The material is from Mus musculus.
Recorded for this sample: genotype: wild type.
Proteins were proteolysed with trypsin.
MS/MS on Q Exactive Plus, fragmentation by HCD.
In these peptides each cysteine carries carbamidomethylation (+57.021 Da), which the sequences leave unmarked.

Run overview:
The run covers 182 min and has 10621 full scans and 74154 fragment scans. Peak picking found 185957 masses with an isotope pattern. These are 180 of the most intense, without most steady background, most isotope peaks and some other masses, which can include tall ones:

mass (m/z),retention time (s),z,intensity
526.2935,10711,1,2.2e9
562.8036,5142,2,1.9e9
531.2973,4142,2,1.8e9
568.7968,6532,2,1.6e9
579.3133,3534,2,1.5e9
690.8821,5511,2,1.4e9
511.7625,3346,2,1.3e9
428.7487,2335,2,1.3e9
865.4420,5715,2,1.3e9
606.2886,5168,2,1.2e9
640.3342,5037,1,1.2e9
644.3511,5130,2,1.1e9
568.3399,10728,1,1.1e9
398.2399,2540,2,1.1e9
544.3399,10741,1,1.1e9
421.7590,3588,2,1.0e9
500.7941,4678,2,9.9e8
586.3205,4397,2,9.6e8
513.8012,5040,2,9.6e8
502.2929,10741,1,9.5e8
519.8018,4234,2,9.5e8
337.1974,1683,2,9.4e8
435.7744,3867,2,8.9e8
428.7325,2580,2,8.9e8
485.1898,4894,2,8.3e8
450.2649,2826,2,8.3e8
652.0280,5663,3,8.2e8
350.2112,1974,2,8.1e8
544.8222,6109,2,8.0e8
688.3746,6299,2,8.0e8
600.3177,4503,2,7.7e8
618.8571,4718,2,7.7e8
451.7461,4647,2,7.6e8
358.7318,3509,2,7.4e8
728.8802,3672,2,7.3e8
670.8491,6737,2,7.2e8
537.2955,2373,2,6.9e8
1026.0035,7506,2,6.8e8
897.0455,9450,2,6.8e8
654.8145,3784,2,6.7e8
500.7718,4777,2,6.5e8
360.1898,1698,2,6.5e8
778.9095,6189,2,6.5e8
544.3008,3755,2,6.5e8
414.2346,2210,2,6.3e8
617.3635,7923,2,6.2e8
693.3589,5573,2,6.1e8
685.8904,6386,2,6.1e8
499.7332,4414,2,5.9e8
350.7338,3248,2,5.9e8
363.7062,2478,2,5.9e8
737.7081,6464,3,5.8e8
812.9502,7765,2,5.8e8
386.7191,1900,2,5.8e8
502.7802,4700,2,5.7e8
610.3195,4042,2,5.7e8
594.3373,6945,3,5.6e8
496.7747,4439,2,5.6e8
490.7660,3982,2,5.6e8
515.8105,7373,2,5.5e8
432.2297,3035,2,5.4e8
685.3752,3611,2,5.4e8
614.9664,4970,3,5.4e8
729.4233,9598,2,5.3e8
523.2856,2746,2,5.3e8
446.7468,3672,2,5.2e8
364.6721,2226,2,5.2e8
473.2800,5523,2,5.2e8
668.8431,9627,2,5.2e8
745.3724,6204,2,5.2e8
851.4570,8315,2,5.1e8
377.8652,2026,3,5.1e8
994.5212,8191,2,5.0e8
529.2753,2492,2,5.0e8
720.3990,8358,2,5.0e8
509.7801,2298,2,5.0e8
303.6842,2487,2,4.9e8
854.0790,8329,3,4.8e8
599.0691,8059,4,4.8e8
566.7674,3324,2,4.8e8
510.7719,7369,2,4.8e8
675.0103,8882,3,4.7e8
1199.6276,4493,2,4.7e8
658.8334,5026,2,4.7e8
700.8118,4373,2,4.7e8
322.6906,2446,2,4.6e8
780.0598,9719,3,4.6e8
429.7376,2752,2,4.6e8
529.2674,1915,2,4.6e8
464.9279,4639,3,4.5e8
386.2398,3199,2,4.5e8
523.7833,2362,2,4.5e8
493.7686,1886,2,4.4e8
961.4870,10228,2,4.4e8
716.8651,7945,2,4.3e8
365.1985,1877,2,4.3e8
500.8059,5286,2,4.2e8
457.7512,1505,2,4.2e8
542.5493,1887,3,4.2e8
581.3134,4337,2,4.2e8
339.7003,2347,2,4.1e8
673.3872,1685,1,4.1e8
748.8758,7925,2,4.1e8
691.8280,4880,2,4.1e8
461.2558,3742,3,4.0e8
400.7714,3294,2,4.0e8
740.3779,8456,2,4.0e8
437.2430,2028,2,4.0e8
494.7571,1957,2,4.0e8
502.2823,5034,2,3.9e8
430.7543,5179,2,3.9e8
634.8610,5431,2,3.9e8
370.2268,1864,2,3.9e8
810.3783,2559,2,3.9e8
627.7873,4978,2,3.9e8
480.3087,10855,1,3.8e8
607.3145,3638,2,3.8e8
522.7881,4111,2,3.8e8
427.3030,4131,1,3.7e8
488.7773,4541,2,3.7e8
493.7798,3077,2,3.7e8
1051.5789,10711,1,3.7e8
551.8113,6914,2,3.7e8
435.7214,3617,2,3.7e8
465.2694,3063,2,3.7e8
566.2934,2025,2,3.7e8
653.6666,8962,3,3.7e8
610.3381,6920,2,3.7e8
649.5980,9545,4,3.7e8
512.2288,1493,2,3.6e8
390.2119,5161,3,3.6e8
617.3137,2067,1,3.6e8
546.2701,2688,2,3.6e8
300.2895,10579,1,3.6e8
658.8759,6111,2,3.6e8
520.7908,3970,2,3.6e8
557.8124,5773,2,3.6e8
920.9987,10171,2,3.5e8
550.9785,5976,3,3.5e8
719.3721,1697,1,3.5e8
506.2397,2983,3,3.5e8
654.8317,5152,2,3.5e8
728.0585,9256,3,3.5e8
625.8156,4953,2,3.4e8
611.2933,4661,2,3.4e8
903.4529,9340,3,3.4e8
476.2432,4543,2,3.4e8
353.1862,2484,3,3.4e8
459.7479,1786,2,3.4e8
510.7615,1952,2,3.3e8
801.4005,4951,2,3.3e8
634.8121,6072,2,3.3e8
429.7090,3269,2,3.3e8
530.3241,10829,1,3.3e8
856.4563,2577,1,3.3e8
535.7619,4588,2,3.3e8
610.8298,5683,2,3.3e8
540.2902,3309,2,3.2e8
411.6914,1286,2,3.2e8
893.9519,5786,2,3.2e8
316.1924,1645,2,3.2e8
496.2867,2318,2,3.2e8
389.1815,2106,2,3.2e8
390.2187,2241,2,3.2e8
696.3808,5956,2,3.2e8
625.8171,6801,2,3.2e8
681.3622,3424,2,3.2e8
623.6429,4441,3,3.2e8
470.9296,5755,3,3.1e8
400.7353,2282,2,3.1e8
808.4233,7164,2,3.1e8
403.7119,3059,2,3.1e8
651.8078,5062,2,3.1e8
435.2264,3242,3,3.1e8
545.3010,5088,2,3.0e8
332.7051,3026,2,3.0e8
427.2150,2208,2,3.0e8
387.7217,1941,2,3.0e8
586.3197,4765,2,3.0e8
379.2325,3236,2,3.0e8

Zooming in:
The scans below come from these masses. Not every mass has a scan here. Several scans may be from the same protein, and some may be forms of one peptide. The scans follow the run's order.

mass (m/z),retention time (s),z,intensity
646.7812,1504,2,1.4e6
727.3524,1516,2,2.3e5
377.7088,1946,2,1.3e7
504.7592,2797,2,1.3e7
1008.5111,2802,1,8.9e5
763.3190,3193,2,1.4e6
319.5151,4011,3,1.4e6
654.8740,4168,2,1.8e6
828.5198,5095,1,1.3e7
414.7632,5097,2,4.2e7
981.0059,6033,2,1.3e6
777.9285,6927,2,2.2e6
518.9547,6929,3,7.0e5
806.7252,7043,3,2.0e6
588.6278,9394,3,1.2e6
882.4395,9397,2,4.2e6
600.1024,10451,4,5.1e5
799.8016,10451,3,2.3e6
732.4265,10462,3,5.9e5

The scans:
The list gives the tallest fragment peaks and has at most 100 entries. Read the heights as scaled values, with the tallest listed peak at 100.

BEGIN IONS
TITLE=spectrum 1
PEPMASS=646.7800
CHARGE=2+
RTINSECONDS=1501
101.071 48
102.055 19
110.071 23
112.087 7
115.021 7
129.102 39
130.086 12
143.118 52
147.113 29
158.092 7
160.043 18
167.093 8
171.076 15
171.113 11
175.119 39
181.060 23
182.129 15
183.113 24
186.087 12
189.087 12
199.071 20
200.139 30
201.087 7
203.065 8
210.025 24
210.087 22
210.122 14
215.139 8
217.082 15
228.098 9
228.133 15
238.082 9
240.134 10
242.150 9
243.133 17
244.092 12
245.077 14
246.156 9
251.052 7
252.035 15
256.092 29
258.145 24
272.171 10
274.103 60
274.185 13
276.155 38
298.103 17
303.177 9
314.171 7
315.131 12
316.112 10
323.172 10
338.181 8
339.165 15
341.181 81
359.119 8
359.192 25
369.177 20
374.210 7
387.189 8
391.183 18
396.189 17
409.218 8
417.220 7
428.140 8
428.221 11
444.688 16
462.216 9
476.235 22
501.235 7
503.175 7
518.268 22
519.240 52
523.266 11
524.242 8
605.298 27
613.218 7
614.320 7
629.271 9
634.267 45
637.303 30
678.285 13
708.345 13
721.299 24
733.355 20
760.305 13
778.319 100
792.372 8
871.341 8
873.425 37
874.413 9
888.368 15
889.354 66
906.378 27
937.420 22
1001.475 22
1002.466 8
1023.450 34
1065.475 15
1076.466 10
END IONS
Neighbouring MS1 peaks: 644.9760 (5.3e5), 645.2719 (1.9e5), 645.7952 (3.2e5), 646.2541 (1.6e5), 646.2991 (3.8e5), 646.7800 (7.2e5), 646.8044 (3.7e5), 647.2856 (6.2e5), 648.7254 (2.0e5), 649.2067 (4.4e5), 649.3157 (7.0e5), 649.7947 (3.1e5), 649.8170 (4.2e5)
Match: ESGIQGSN(deam)GADEK
Match confidence: very strong, 99%
Marked peaks: {"147.11": "y1", "276.16": "y2", "391.18": "y3", "462.22": "y4", "519.24": "y5", "634.27": "y6", "721.30": "y7", "778.32": "y8", "906.38": "y9", "217.08": "b2", "274.10": "b3", "387.19": "b4", "129.10": "y1-18", "130.09": "y1-17", "258.15": "y2-18", "501.24": "y5-18", "760.31": "y8-18", "888.37": "y9-18", "889.35": "y9-17", "444.69": "y9-18^2+", "199.07": "b2-18", "256.09": "b3-18", "369.18": "b4-18", "102.06": "a1", "189.09": "a2", "359.19": "a4", "244.09": "N(deam)GA internal", "298.10": "ADE-18 internal", "316.11": "ADE internal", "359.12": "N(deam)GAD internal", "101.07": "Q immonium"}

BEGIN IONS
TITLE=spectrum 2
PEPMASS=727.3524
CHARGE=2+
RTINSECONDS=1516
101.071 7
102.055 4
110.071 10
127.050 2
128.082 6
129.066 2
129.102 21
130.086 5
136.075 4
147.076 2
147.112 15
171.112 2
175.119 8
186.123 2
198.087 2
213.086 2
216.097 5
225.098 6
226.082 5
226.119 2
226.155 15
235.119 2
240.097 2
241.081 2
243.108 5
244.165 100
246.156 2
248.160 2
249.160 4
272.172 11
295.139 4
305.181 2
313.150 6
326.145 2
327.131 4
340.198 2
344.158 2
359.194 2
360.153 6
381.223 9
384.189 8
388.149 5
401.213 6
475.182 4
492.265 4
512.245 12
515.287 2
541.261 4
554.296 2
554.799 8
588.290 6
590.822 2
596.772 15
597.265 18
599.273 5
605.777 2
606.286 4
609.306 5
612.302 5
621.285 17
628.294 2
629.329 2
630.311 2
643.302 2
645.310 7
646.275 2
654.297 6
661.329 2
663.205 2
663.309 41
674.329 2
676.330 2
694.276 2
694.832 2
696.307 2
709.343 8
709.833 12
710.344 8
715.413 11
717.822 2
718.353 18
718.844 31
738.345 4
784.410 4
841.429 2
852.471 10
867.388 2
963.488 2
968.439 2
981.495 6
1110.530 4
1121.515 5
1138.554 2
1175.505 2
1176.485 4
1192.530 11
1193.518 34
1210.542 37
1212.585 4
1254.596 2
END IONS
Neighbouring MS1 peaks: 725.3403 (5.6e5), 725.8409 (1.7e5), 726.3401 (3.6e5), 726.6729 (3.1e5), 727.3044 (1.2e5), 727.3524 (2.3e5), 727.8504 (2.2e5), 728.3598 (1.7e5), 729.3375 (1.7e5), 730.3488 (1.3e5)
Match: QNTEEHSLRDPK
Match confidence: very strong, 99%
Marked peaks: {"147.11": "y1", "244.17": "y2", "359.19": "y3", "515.29": "y4", "715.41": "y6", "852.47": "y7", "981.50": "y8", "243.11": "b2", "344.16": "b3", "1210.54": "b10", "605.78": "b10^2+", "654.30": "b11^2+", "129.10": "y1-18", "130.09": "y1-17", "226.16": "y2-18", "963.49": "y8-18", "225.10": "b2-18", "226.08": "b2-17", "326.15": "b3-18", "327.13": "b3-17", "1192.53": "b10-18", "1193.52": "b10-17", "596.77": "b10-18^2+", "597.27": "b10-17^2+", "101.07": "a1", "718.35": "p-18^2+", "718.84": "p-17^2+", "198.09": "NT-18 internal", "213.09": "DP internal", "216.10": "NT internal", "102.06": "E immonium", "110.07": "H immonium"}

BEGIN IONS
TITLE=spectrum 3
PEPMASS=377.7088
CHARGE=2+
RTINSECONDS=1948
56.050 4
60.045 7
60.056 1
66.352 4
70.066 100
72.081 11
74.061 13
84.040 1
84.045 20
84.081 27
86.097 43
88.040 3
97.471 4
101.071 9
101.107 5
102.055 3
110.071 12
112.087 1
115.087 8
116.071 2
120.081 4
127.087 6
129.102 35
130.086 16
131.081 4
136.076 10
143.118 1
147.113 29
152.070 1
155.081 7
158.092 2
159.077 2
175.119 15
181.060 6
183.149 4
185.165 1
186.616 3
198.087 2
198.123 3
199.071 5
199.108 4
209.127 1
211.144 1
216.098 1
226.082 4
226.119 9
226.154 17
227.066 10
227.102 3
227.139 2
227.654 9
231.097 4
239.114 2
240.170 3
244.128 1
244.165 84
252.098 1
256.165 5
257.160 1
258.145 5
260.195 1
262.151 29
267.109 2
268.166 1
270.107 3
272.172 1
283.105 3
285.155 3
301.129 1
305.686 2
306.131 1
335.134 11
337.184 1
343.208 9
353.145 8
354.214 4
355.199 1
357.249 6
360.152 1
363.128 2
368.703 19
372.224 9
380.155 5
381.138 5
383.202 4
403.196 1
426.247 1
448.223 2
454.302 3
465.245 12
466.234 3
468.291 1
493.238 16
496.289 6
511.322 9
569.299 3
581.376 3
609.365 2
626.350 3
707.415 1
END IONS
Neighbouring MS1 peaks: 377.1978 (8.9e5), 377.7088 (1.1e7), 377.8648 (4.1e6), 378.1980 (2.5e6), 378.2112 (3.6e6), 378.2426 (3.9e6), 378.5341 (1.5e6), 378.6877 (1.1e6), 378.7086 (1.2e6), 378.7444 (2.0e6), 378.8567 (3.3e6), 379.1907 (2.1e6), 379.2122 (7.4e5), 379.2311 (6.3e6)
Match: QDGPLPK
Match confidence: very strong, 99%
Marked peaks: {"147.11": "y1", "244.17": "y2", "357.25": "y3", "454.30": "y4", "227.65": "y4^2+", "511.32": "y5", "256.17": "y5^2+", "626.35": "y6", "129.10": "y1-18", "130.09": "y1-17", "226.15": "y2-18", "227.14": "y2-17", "226.08": "b2-18", "227.07": "b2-17", "283.11": "b3-18", "380.16": "b4-18", "381.14": "b4-17", "493.24": "b5-18", "101.07": "a1", "216.10": "a2", "368.70": "p-18^2+", "127.09": "GP-28 internal", "155.08": "GP internal", "183.15": "PL-28 internal", "211.14": "PL internal", "268.17": "GPL internal", "270.11": "DGP internal", "70.07": "P immonium", "84.05": "Q-17 immonium", "84.08": "K-17 immonium", "86.10": "L/I immonium", "88.04": "D immonium", "101.11": "K immonium"}

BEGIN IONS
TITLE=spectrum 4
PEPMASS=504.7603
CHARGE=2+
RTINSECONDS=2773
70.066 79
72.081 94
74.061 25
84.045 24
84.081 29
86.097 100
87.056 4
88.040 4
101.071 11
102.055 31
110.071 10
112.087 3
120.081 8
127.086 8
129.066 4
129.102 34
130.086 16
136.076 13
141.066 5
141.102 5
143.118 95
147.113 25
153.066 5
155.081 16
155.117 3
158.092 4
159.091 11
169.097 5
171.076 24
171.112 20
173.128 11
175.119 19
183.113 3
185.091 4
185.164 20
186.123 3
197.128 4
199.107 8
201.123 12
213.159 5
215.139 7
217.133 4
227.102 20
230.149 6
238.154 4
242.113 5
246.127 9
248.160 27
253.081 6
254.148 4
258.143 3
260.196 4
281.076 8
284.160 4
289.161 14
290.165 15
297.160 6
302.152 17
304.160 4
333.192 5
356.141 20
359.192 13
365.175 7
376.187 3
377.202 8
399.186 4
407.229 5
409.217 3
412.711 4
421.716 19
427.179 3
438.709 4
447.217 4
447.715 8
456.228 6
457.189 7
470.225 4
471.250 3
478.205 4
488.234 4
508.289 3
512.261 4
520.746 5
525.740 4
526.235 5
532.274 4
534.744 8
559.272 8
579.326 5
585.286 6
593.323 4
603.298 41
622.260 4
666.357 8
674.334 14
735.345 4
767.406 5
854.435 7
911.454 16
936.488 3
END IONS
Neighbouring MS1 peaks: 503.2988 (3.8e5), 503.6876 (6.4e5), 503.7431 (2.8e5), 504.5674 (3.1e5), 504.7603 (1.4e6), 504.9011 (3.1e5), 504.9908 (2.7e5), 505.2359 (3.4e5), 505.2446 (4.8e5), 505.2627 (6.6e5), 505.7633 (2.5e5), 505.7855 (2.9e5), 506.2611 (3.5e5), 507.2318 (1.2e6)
Match: PGSTSAVSFR
Match confidence: strong, 95%
Marked peaks: {"175.12": "y1", "409.22": "y3", "508.29": "y4", "579.33": "y5", "290.17": "y5^2+", "666.36": "y6", "767.41": "y7", "854.44": "y8", "911.45": "y9", "456.23": "y9^2+", "155.08": "b2", "242.11": "b3", "158.09": "y1-17", "447.72": "y9-17^2+", "127.09": "a2", "258.14": "SAV internal", "359.19": "TSAV internal", "70.07": "P immonium", "72.08": "V immonium", "74.06": "T immonium", "112.09": "R-17 immonium", "120.08": "F immonium"}

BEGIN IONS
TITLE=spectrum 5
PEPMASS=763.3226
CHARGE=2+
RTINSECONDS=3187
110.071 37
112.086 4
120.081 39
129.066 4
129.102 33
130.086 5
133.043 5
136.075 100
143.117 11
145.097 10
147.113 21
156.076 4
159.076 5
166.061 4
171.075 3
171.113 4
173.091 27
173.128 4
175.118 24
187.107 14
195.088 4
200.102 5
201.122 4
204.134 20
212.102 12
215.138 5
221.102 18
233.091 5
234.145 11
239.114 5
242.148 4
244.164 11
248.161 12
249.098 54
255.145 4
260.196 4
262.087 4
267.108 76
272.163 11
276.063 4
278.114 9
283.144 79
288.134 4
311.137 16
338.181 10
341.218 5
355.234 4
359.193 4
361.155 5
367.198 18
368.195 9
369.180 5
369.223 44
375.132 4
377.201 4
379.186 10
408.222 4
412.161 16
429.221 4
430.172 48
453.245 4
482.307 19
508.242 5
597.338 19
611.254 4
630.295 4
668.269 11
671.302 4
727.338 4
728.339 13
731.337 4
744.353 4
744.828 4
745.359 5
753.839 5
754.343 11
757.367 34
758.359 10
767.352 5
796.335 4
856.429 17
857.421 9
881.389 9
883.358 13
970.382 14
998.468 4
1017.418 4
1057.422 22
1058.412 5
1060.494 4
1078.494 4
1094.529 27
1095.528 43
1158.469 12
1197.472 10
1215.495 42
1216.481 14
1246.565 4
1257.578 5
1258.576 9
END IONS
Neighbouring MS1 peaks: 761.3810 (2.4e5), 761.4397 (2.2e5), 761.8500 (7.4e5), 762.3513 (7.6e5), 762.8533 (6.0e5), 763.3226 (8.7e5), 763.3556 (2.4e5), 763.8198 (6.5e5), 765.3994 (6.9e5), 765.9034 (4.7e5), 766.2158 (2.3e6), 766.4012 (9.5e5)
Match: YFGTSSSQCMETK
Match confidence: very strong, 99%
Marked peaks: {"147.11": "y1", "248.16": "y2", "377.20": "y3", "508.24": "y4", "668.27": "y5", "796.34": "y6", "883.36": "y7", "970.38": "y8", "1057.42": "y9", "1158.47": "y10", "1215.50": "y11", "311.14": "b2", "129.10": "y1-18", "130.09": "y1-17", "359.19": "y3-18", "1197.47": "y11-18", "283.14": "a2", "120.08": "F immonium", "133.04": "C(cam) immonium", "136.08": "Y immonium"}
Further peaks fit a co-eluting peptide: EHYPNGVCTVYGK [z=2] - y2 204.13, b2 267.11, y3 367.20, b3 430.17, y6 727.34, y10 1094.53

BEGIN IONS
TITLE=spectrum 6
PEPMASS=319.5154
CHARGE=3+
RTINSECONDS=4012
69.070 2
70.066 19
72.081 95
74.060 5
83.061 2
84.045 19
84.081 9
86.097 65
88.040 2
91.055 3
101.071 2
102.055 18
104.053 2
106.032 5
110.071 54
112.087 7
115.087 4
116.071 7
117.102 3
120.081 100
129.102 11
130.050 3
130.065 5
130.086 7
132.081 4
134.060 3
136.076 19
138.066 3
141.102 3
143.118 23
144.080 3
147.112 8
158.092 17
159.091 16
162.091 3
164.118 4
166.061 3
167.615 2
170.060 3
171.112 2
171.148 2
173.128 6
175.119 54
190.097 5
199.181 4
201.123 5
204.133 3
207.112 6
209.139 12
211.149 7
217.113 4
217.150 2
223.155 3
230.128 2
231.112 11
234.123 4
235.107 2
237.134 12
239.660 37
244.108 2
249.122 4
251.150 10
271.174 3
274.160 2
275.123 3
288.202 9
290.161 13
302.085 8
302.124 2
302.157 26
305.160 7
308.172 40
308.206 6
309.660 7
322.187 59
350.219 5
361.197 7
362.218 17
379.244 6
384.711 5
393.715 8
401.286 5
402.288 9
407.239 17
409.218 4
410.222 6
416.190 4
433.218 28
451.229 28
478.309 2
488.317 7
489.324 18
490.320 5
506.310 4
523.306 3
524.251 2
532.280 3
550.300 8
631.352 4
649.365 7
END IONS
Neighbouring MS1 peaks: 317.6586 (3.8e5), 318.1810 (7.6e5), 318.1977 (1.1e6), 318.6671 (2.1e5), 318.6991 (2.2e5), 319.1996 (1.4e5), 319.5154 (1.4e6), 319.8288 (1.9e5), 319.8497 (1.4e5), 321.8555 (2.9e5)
Match: GLHVVEFR
Match confidence: very strong, 99%
Marked peaks: {"175.12": "y1", "322.19": "y2", "451.23": "y3", "550.30": "y4", "649.37": "y5", "393.72": "y6^2+", "171.11": "b2", "308.17": "b3", "407.24": "b4", "506.31": "b5", "158.09": "y1-17", "305.16": "y2-17", "433.22": "y3-18", "217.11": "y3-18^2+", "631.35": "y5-18", "384.71": "y6-18^2+", "290.16": "b3-18", "143.12": "a2", "379.24": "a4", "209.14": "HV-28 internal", "223.16": "LH-28 internal", "237.13": "HV internal", "251.15": "LH internal", "350.22": "LHV internal", "72.08": "V immonium", "84.05": "E-18 immonium", "86.10": "L/I immonium", "102.06": "E immonium", "110.07": "H immonium", "112.09": "R-17 immonium", "120.08": "F immonium"}

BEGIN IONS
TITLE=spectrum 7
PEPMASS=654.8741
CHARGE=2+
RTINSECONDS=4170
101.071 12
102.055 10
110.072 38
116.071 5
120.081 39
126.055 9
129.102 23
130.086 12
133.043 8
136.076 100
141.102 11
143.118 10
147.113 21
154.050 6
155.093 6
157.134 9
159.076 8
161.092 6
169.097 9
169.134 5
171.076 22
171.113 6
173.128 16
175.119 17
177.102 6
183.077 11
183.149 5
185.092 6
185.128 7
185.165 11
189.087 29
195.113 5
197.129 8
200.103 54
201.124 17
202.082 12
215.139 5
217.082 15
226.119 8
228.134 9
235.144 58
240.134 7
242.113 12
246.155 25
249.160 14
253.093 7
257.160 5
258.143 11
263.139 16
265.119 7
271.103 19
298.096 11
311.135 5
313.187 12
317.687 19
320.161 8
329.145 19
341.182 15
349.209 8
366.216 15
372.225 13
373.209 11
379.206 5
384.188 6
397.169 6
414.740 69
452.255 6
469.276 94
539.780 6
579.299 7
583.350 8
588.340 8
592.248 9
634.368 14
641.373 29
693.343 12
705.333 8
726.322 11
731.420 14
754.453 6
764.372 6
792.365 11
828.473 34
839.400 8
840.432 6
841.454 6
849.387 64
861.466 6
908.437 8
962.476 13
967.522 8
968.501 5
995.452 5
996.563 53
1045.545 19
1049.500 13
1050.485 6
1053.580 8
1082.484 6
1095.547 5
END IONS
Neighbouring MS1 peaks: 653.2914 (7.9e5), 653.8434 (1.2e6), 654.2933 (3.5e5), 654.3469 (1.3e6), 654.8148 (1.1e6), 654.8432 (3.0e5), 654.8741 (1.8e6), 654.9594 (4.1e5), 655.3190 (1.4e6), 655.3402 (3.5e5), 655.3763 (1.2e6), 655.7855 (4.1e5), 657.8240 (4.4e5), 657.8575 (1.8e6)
Match: AQLPAPPPPAPPR
Match confidence: very strong, 99%
Marked peaks: {"175.12": "y1", "634.37": "y6", "317.69": "y6^2+", "731.42": "y7", "366.22": "y7^2+", "828.47": "y8", "414.74": "y8^2+", "996.56": "y10", "200.10": "b2", "313.19": "b3", "183.08": "b2-17", "101.07": "Q immonium"}
Further peaks fit a co-eluting peptide: TSASIGSLCADAR [z=2] - b2 189.09, y2 246.16, y5 592.25, y6 705.33, y7 792.37, y8 849.39, y9 962.48, y10 1049.50

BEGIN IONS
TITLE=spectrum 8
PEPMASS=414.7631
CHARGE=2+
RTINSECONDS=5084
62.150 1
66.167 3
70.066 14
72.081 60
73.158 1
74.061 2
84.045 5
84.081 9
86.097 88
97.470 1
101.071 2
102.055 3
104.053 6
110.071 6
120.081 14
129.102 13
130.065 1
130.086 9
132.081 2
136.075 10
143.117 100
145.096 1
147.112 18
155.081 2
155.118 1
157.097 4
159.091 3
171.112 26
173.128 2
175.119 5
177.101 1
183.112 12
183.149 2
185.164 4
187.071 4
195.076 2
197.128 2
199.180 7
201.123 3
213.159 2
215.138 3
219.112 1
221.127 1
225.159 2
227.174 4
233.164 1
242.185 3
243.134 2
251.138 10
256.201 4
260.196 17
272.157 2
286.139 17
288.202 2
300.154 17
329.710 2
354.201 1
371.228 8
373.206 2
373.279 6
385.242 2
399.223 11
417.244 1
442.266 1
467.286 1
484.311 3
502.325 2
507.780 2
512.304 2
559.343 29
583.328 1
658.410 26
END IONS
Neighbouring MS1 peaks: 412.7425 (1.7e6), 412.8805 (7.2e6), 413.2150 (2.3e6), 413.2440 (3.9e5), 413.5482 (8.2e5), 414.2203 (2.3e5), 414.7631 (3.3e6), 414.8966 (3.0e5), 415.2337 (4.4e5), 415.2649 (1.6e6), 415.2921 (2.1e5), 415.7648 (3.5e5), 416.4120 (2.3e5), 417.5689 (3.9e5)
Match: GLVGEIIK
Match confidence: strong, 90%
Marked peaks: {"147.11": "y1", "260.20": "y2", "373.28": "y3", "502.33": "y4", "559.34": "y5", "658.41": "y6", "329.71": "y6^2+", "171.11": "b2", "129.10": "y1-18", "130.09": "y1-17", "484.31": "y4-18", "143.12": "a2", "242.19": "a3", "157.10": "VG internal", "185.16": "LV-28 internal", "187.07": "GE internal", "199.18": "II-28 internal", "213.16": "LV internal", "215.14": "EI-28 internal", "227.17": "II internal", "243.13": "EI internal", "286.14": "VGE internal", "300.15": "GEI internal", "399.22": "LVGE internal", "72.08": "V immonium", "84.05": "E-18 immonium", "84.08": "K-17 immonium", "86.10": "L/I immonium", "102.06": "E immonium"}

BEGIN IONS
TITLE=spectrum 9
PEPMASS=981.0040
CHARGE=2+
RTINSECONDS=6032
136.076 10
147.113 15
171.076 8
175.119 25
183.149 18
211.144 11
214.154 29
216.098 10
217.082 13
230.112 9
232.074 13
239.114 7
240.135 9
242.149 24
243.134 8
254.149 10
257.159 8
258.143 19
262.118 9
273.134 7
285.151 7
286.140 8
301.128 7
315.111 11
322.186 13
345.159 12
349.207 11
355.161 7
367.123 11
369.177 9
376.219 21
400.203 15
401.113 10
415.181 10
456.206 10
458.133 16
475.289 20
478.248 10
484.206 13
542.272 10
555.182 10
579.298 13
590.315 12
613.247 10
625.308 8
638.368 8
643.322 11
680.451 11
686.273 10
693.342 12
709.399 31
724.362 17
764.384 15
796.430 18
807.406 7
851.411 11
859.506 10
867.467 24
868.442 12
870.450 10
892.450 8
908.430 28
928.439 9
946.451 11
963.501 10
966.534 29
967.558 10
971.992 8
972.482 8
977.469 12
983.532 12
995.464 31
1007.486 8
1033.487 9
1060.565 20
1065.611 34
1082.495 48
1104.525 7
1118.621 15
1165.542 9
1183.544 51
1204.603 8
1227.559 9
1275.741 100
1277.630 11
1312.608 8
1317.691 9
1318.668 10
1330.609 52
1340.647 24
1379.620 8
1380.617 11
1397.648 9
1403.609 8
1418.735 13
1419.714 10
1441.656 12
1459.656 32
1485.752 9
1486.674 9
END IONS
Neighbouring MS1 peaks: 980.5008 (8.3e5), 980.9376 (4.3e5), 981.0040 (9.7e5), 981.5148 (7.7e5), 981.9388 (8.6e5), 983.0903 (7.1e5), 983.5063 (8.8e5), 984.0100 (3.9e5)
Match: EECGPLPIVVASPHGALSK
Match confidence: strong, 90%
Marked peaks: {"147.11": "y1", "475.29": "y5", "709.40": "y7", "796.43": "y8", "867.47": "y9", "966.53": "y10", "1065.61": "y11", "1275.74": "y13", "638.37": "y13^2+", "401.11": "b3-18", "458.13": "b4-18", "555.18": "b5-18", "977.47": "b9-18", "240.14": "VAS-18 internal", "242.15": "GAL internal", "258.14": "VAS internal", "315.11": "CGP internal"}

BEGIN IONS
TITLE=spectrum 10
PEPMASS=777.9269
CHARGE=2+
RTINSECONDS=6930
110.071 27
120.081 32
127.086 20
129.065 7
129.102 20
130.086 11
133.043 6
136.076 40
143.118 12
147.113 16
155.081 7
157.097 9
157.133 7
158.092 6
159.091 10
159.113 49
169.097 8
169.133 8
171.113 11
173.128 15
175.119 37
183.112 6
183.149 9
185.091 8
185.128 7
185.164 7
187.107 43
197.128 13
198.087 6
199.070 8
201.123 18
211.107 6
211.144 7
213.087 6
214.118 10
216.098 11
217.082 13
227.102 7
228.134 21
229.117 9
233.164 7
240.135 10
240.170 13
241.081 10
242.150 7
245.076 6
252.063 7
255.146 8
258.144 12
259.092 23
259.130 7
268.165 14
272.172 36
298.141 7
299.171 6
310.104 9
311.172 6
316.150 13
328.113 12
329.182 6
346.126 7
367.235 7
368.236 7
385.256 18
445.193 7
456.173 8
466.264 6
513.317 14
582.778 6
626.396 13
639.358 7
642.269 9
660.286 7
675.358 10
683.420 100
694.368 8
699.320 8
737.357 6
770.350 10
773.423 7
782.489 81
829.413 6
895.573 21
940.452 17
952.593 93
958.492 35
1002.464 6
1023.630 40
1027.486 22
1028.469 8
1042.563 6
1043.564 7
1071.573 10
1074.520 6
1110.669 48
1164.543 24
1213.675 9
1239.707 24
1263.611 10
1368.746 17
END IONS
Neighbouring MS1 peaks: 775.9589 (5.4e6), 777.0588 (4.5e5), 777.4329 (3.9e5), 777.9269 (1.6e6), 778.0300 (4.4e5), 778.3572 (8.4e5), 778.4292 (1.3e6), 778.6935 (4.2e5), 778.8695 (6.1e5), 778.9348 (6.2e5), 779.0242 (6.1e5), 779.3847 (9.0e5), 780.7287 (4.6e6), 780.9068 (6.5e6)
Match: SVEESAGLVGLQLPR
Match confidence: very strong, 99%
Marked peaks: {"175.12": "y1", "272.17": "y2", "385.26": "y3", "513.32": "y4", "626.40": "y5", "683.42": "y6", "782.49": "y7", "895.57": "y8", "952.59": "y9", "1023.63": "y10", "1110.67": "y11", "1239.71": "y12", "1368.75": "y13", "187.11": "b2", "316.15": "b3", "445.19": "b4", "660.29": "b7", "158.09": "y1-17", "255.15": "y2-17", "169.10": "b2-18", "298.14": "b3-18", "642.27": "b7-18", "159.11": "a2", "129.07": "AG internal", "129.10": "VG-28 internal", "143.12": "GL-28 internal", "157.10": "VG internal", "171.11": "GL internal", "183.15": "LP-28 internal", "198.09": "SAG-18 internal", "199.07": "ES-18 internal", "201.12": "VE-28 internal", "211.11": "VE-18 internal", "211.14": "LP internal", "216.10": "SAG internal", "217.08": "ES internal", "229.12": "VE internal", "241.08": "EE-18 internal", "242.15": "LQ internal", "259.09": "EE internal", "299.17": "GLQ internal", "328.11": "EES-18 internal", "329.18": "SAGL internal", "346.13": "EES internal"}

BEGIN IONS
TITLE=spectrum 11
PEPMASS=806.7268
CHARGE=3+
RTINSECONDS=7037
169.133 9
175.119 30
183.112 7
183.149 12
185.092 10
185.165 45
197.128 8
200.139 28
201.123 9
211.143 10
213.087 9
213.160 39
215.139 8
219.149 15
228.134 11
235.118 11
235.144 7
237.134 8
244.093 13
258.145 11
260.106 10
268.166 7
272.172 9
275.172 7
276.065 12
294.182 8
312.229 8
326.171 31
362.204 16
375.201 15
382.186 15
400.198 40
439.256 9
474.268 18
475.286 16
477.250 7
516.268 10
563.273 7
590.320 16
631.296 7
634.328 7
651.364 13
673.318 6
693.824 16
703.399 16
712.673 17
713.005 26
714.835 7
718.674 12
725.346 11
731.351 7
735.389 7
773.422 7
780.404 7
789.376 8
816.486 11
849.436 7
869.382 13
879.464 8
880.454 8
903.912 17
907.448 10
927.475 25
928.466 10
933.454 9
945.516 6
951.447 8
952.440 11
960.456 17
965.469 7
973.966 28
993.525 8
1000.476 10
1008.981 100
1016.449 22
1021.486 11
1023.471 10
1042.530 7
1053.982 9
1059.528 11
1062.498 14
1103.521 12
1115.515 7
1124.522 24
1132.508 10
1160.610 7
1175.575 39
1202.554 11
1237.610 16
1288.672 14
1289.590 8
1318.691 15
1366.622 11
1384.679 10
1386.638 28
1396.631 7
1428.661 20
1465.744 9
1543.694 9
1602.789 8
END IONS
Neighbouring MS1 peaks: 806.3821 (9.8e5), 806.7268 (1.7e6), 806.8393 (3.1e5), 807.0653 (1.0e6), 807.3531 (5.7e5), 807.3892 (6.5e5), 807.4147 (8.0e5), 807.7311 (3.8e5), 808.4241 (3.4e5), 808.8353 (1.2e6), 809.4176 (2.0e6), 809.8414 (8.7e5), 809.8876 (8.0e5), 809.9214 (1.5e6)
Match: LVVCPSCHFSANTEILDLSQK
Match confidence: strong, 90%
Marked peaks: {"275.17": "y2", "362.20": "y3", "475.29": "y4", "590.32": "y5", "703.40": "y6", "816.49": "y7", "945.52": "y8", "1160.61": "y10", "1318.69": "y12", "1465.74": "y13", "1602.79": "y14", "973.97": "y17^2+", "1053.98": "y18^2+", "1103.52": "y19^2+", "213.16": "b2", "312.23": "b3", "258.15": "y2-17", "965.47": "y17-17^2+", "185.17": "a2"}
Further peaks fit a co-eluting peptide: DPLILEEQLTADEK [z=2] - b2 213.09, b3 326.17, b4 439.26, y8 933.45, y9 1062.50, y10 1175.58

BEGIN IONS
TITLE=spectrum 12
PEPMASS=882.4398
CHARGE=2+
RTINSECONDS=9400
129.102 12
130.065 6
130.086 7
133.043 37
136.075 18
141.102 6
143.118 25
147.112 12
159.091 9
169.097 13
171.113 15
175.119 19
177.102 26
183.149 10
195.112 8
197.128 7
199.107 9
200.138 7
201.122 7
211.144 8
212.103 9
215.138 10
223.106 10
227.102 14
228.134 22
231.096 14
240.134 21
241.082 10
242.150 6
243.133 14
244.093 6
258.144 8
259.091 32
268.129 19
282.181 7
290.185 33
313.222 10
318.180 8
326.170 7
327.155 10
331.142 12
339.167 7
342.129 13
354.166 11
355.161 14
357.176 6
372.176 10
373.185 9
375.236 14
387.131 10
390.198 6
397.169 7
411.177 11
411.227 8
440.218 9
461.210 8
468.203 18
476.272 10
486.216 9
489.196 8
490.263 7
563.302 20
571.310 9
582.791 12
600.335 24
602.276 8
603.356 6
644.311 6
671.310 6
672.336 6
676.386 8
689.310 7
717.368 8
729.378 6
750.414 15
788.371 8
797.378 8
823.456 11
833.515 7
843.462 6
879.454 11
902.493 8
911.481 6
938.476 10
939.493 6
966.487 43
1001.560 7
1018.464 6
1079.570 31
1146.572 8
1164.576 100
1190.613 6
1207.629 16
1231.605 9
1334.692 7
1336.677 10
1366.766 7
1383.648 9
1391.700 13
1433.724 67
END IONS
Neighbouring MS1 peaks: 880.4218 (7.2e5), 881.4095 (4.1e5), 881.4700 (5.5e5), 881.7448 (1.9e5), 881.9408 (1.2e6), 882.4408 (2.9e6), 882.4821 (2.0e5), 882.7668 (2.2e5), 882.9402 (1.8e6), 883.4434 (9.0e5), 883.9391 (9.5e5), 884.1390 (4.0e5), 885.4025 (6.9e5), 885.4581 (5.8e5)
Match: AVCPEQLSEFLDSLR
Match confidence: very strong, 99%
Marked peaks: {"175.12": "y1", "375.24": "y3", "490.26": "y4", "750.41": "y6", "879.45": "y7", "966.49": "y8", "1079.57": "y9", "1207.63": "y10", "1336.68": "y11", "1433.72": "y12", "717.37": "y12^2+", "797.38": "y13^2+", "171.11": "b2", "331.14": "b3", "1190.61": "y10-17", "788.37": "y13-18^2+", "143.12": "a2", "355.16": "PEQ internal", "387.13": "CPE internal", "133.04": "C(cam) immonium"}

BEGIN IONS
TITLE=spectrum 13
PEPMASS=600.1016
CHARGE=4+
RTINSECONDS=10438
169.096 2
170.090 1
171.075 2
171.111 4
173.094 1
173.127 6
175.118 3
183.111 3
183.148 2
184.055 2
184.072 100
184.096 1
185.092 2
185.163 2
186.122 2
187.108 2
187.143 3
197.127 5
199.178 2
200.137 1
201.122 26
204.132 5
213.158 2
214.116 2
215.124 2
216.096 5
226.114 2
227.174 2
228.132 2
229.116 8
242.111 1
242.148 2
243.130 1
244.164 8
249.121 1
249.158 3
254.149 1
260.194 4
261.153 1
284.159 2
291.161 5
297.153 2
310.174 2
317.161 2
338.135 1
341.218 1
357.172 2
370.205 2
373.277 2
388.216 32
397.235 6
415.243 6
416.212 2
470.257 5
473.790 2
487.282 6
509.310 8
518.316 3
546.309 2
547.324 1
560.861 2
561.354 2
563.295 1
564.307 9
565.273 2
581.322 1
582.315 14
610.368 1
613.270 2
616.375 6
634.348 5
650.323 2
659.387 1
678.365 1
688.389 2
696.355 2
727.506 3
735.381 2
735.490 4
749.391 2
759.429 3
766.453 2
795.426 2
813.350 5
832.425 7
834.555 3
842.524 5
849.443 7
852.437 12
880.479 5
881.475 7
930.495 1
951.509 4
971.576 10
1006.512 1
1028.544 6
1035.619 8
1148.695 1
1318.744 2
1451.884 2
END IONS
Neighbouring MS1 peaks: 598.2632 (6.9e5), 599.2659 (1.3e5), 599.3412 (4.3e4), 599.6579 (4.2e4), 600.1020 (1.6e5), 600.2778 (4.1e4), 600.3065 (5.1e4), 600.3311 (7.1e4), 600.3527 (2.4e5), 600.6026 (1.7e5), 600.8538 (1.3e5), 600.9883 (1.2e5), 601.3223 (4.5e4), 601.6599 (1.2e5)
Match: APALRILVNSITSLVNTFVPSGK
Match confidence: very strong, 99%
Marked peaks: {"204.13": "y2", "291.16": "y3", "388.22": "y4", "487.28": "y5", "634.35": "y6", "849.44": "y8", "169.10": "b2", "509.31": "b5", "735.49": "b7", "834.56": "b8", "1035.62": "b10", "518.32": "b10^2+", "1148.70": "b11", "186.12": "y2-18", "187.11": "y2-17", "370.21": "y4-18", "470.26": "y5-17", "832.43": "y8-17", "416.21": "y8-18^2+", "930.50": "y9-18", "616.38": "b12-18^2+", "1318.74": "b13-18", "766.45": "b15-17^2+", "242.11": "PSG internal", "284.16": "VPS internal"}

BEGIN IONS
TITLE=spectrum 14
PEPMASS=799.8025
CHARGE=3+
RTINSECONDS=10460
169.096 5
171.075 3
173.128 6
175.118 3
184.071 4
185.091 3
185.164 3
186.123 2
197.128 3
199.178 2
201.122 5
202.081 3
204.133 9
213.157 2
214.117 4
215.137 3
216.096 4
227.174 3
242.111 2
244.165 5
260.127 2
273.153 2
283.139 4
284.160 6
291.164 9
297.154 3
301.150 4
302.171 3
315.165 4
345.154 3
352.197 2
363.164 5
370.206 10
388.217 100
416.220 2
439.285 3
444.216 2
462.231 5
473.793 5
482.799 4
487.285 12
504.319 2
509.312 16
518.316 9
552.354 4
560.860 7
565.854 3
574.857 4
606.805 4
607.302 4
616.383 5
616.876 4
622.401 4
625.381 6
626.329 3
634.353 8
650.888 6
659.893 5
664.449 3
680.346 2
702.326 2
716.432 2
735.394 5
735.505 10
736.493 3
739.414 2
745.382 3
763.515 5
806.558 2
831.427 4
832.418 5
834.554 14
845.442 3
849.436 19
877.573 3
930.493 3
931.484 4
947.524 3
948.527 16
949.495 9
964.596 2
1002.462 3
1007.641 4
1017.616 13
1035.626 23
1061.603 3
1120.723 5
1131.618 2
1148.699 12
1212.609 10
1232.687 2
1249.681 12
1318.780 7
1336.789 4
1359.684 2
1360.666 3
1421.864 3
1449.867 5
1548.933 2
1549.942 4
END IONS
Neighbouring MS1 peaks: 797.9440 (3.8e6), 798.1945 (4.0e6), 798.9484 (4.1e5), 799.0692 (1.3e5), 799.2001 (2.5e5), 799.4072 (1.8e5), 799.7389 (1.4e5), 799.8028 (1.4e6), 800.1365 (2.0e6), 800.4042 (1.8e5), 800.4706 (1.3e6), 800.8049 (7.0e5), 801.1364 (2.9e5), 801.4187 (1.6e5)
The same neutral mass as scan 13, at another charge and at about the same time. Shared peaks include scan 13's b10^2+, b11, y2, y3, y4, y5, y6 and y8.
Match: APALRILVNSITSLVNTFVPSGK
Match confidence: very strong, 99%
Marked peaks: {"204.13": "y2", "291.16": "y3", "388.22": "y4", "487.29": "y5", "634.35": "y6", "735.39": "y7", "849.44": "y8", "1061.60": "y10", "1249.68": "y12", "169.10": "b2", "509.31": "b5", "622.40": "b6", "834.55": "b8", "1035.63": "b10", "518.32": "b10^2+", "1148.70": "b11", "574.86": "b11^2+", "625.38": "b12^2+", "1336.79": "b13", "1449.87": "b14", "1548.93": "b15", "186.12": "y2-18", "273.15": "y3-18", "370.21": "y4-18", "831.43": "y8-18", "832.42": "y8-17", "416.22": "y8-18^2+", "930.49": "y9-18", "931.48": "y9-17", "1017.62": "b10-18", "565.85": "b11-18^2+", "616.38": "b12-18^2+", "616.88": "b12-17^2+", "1318.78": "b13-18", "659.89": "b13-18^2+", "716.43": "b14-18^2+", "806.56": "a8", "173.13": "SI-28 internal", "184.07": "NS-18 internal", "185.09": "PS internal", "185.16": "LV-28 internal", "197.13": "VP internal", "199.18": "IL-28 internal", "201.12": "SI internal", "202.08": "NS internal", "213.16": "LV internal", "214.12": "VN internal", "215.14": "IT internal", "216.10": "NT internal", "227.17": "IL internal", "242.11": "PSG internal", "283.14": "VNS-18 internal", "284.16": "VPS internal", "297.15": "NSI-18 internal", "301.15": "VNS internal", "302.17": "SIT internal", "315.17": "NSI internal", "345.15": "NTF-18 internal", "363.16": "NTF internal", "462.23": "VNTF internal", "664.45": "PALRIL internal", "1549.94": "b15 isotope"}

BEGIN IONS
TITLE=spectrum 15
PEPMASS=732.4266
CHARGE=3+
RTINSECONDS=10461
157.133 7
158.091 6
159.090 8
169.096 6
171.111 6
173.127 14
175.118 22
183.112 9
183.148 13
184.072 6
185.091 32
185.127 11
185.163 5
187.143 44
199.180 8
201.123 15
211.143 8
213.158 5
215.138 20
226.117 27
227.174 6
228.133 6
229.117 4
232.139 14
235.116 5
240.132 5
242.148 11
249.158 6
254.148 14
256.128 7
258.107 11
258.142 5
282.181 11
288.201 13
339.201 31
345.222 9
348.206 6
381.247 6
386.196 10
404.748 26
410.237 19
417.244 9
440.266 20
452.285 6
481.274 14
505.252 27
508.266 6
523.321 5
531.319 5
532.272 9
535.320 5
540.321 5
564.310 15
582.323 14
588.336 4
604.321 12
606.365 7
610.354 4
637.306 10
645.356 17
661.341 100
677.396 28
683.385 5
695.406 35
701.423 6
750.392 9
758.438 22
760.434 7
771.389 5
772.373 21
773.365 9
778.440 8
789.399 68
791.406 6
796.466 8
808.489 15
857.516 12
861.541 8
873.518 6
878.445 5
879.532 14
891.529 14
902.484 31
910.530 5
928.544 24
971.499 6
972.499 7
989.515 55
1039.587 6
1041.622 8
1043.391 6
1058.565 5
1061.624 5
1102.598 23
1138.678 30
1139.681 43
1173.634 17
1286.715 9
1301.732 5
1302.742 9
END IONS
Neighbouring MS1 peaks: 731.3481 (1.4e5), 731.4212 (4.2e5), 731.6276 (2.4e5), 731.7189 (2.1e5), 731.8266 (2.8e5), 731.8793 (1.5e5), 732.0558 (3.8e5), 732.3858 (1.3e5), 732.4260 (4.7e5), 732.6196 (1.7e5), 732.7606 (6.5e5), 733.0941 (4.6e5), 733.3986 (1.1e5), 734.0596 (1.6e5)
Match: TLPQLAATIIALSLQGVCLGR
Match confidence: very strong, 99%
Marked peaks: {"175.12": "y1", "232.14": "y2", "345.22": "y3", "505.25": "y4", "604.32": "y5", "661.34": "y6", "789.40": "y7", "902.48": "y8", "989.52": "y9", "1102.60": "y10", "1173.63": "y11", "1286.72": "y12", "215.14": "b2", "695.41": "b7", "158.09": "y1-17", "772.37": "y7-17", "971.50": "y9-18", "535.32": "b5-18", "677.40": "b7-18", "778.44": "b8-18", "891.53": "b9-18", "187.14": "a2", "157.13": "LA-28 internal", "171.11": "LG internal", "173.13": "LS-28 internal", "183.11": "LS-18 internal", "183.15": "LP-28 internal", "185.13": "LA internal", "199.18": "II-28 internal", "201.12": "LS internal", "211.14": "LP internal", "226.12": "PQ internal", "227.17": "II internal", "242.15": "QL internal", "339.20": "LPQ internal", "410.24": "PQLA internal", "452.29": "LPQL internal", "481.27": "PQLAA internal", "582.32": "PQLAAT internal", "972.50": "y9-18 isotope"}

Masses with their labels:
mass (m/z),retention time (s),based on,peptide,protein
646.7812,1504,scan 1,ESGIQGSN(deam)GADEK,Slc39a12
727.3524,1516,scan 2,QNTEEHSLRDPK,Slc39a12
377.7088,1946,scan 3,QDGPLPK,Vapa
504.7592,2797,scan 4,PGSTSAVSFR,Vapa
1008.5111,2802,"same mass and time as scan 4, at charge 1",PGSTSAVSFR,Vapa
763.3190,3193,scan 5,YFGTSSSQCMETK,Slc39a12
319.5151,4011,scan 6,GLHVVEFR,Mrps5
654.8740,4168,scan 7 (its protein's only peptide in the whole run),AQLPAPPPPAPPR,Fam171a2 (rests on one peptide)
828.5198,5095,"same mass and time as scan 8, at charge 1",GLVGEIIK,Nme1 (or a close relative)
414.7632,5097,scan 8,GLVGEIIK,Nme1 (or a close relative)
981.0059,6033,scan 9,EECGPLPIVVASPHGALSK,Mrps5
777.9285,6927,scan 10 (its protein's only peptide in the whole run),SVEESAGLVGLQLPR,Fmc1 (rests on one peptide)
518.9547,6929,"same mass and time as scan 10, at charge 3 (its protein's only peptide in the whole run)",SVEESAGLVGLQLPR,Fmc1 (rests on one peptide)
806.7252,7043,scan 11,LVVCPSCHFSANTEILDLSQK,Pars2
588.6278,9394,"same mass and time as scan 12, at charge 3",AVCPEQLSEFLDSLR,Necab2
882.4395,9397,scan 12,AVCPEQLSEFLDSLR,Necab2
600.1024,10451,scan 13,APALRILVNSITSLVNTFVPSGK,Asah1
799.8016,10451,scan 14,APALRILVNSITSLVNTFVPSGK,Asah1
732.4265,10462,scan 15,TLPQLAATIIALSLQGVCLGR,Slc39a12

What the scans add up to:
- Scans 1, 2, 5 and 15: 4 peptides of Zinc transporter ZIP12 (Slc39a12, Q5FWH7). These scans cover residues 173-185, 190-223 and 278-289 of its 689 residues.
- Scans 3 and 4: 2 peptides of Vesicle-associated membrane protein-associated protein A (Vapa, Q9WV55). These scans cover residues 155-161 and 212-221 of its 249 residues.
- Scans 6 and 9: 2 peptides of Small ribosomal subunit protein uS5m (Mrps5, Q99N87). These scans cover residues 369-395 of its 432 residues.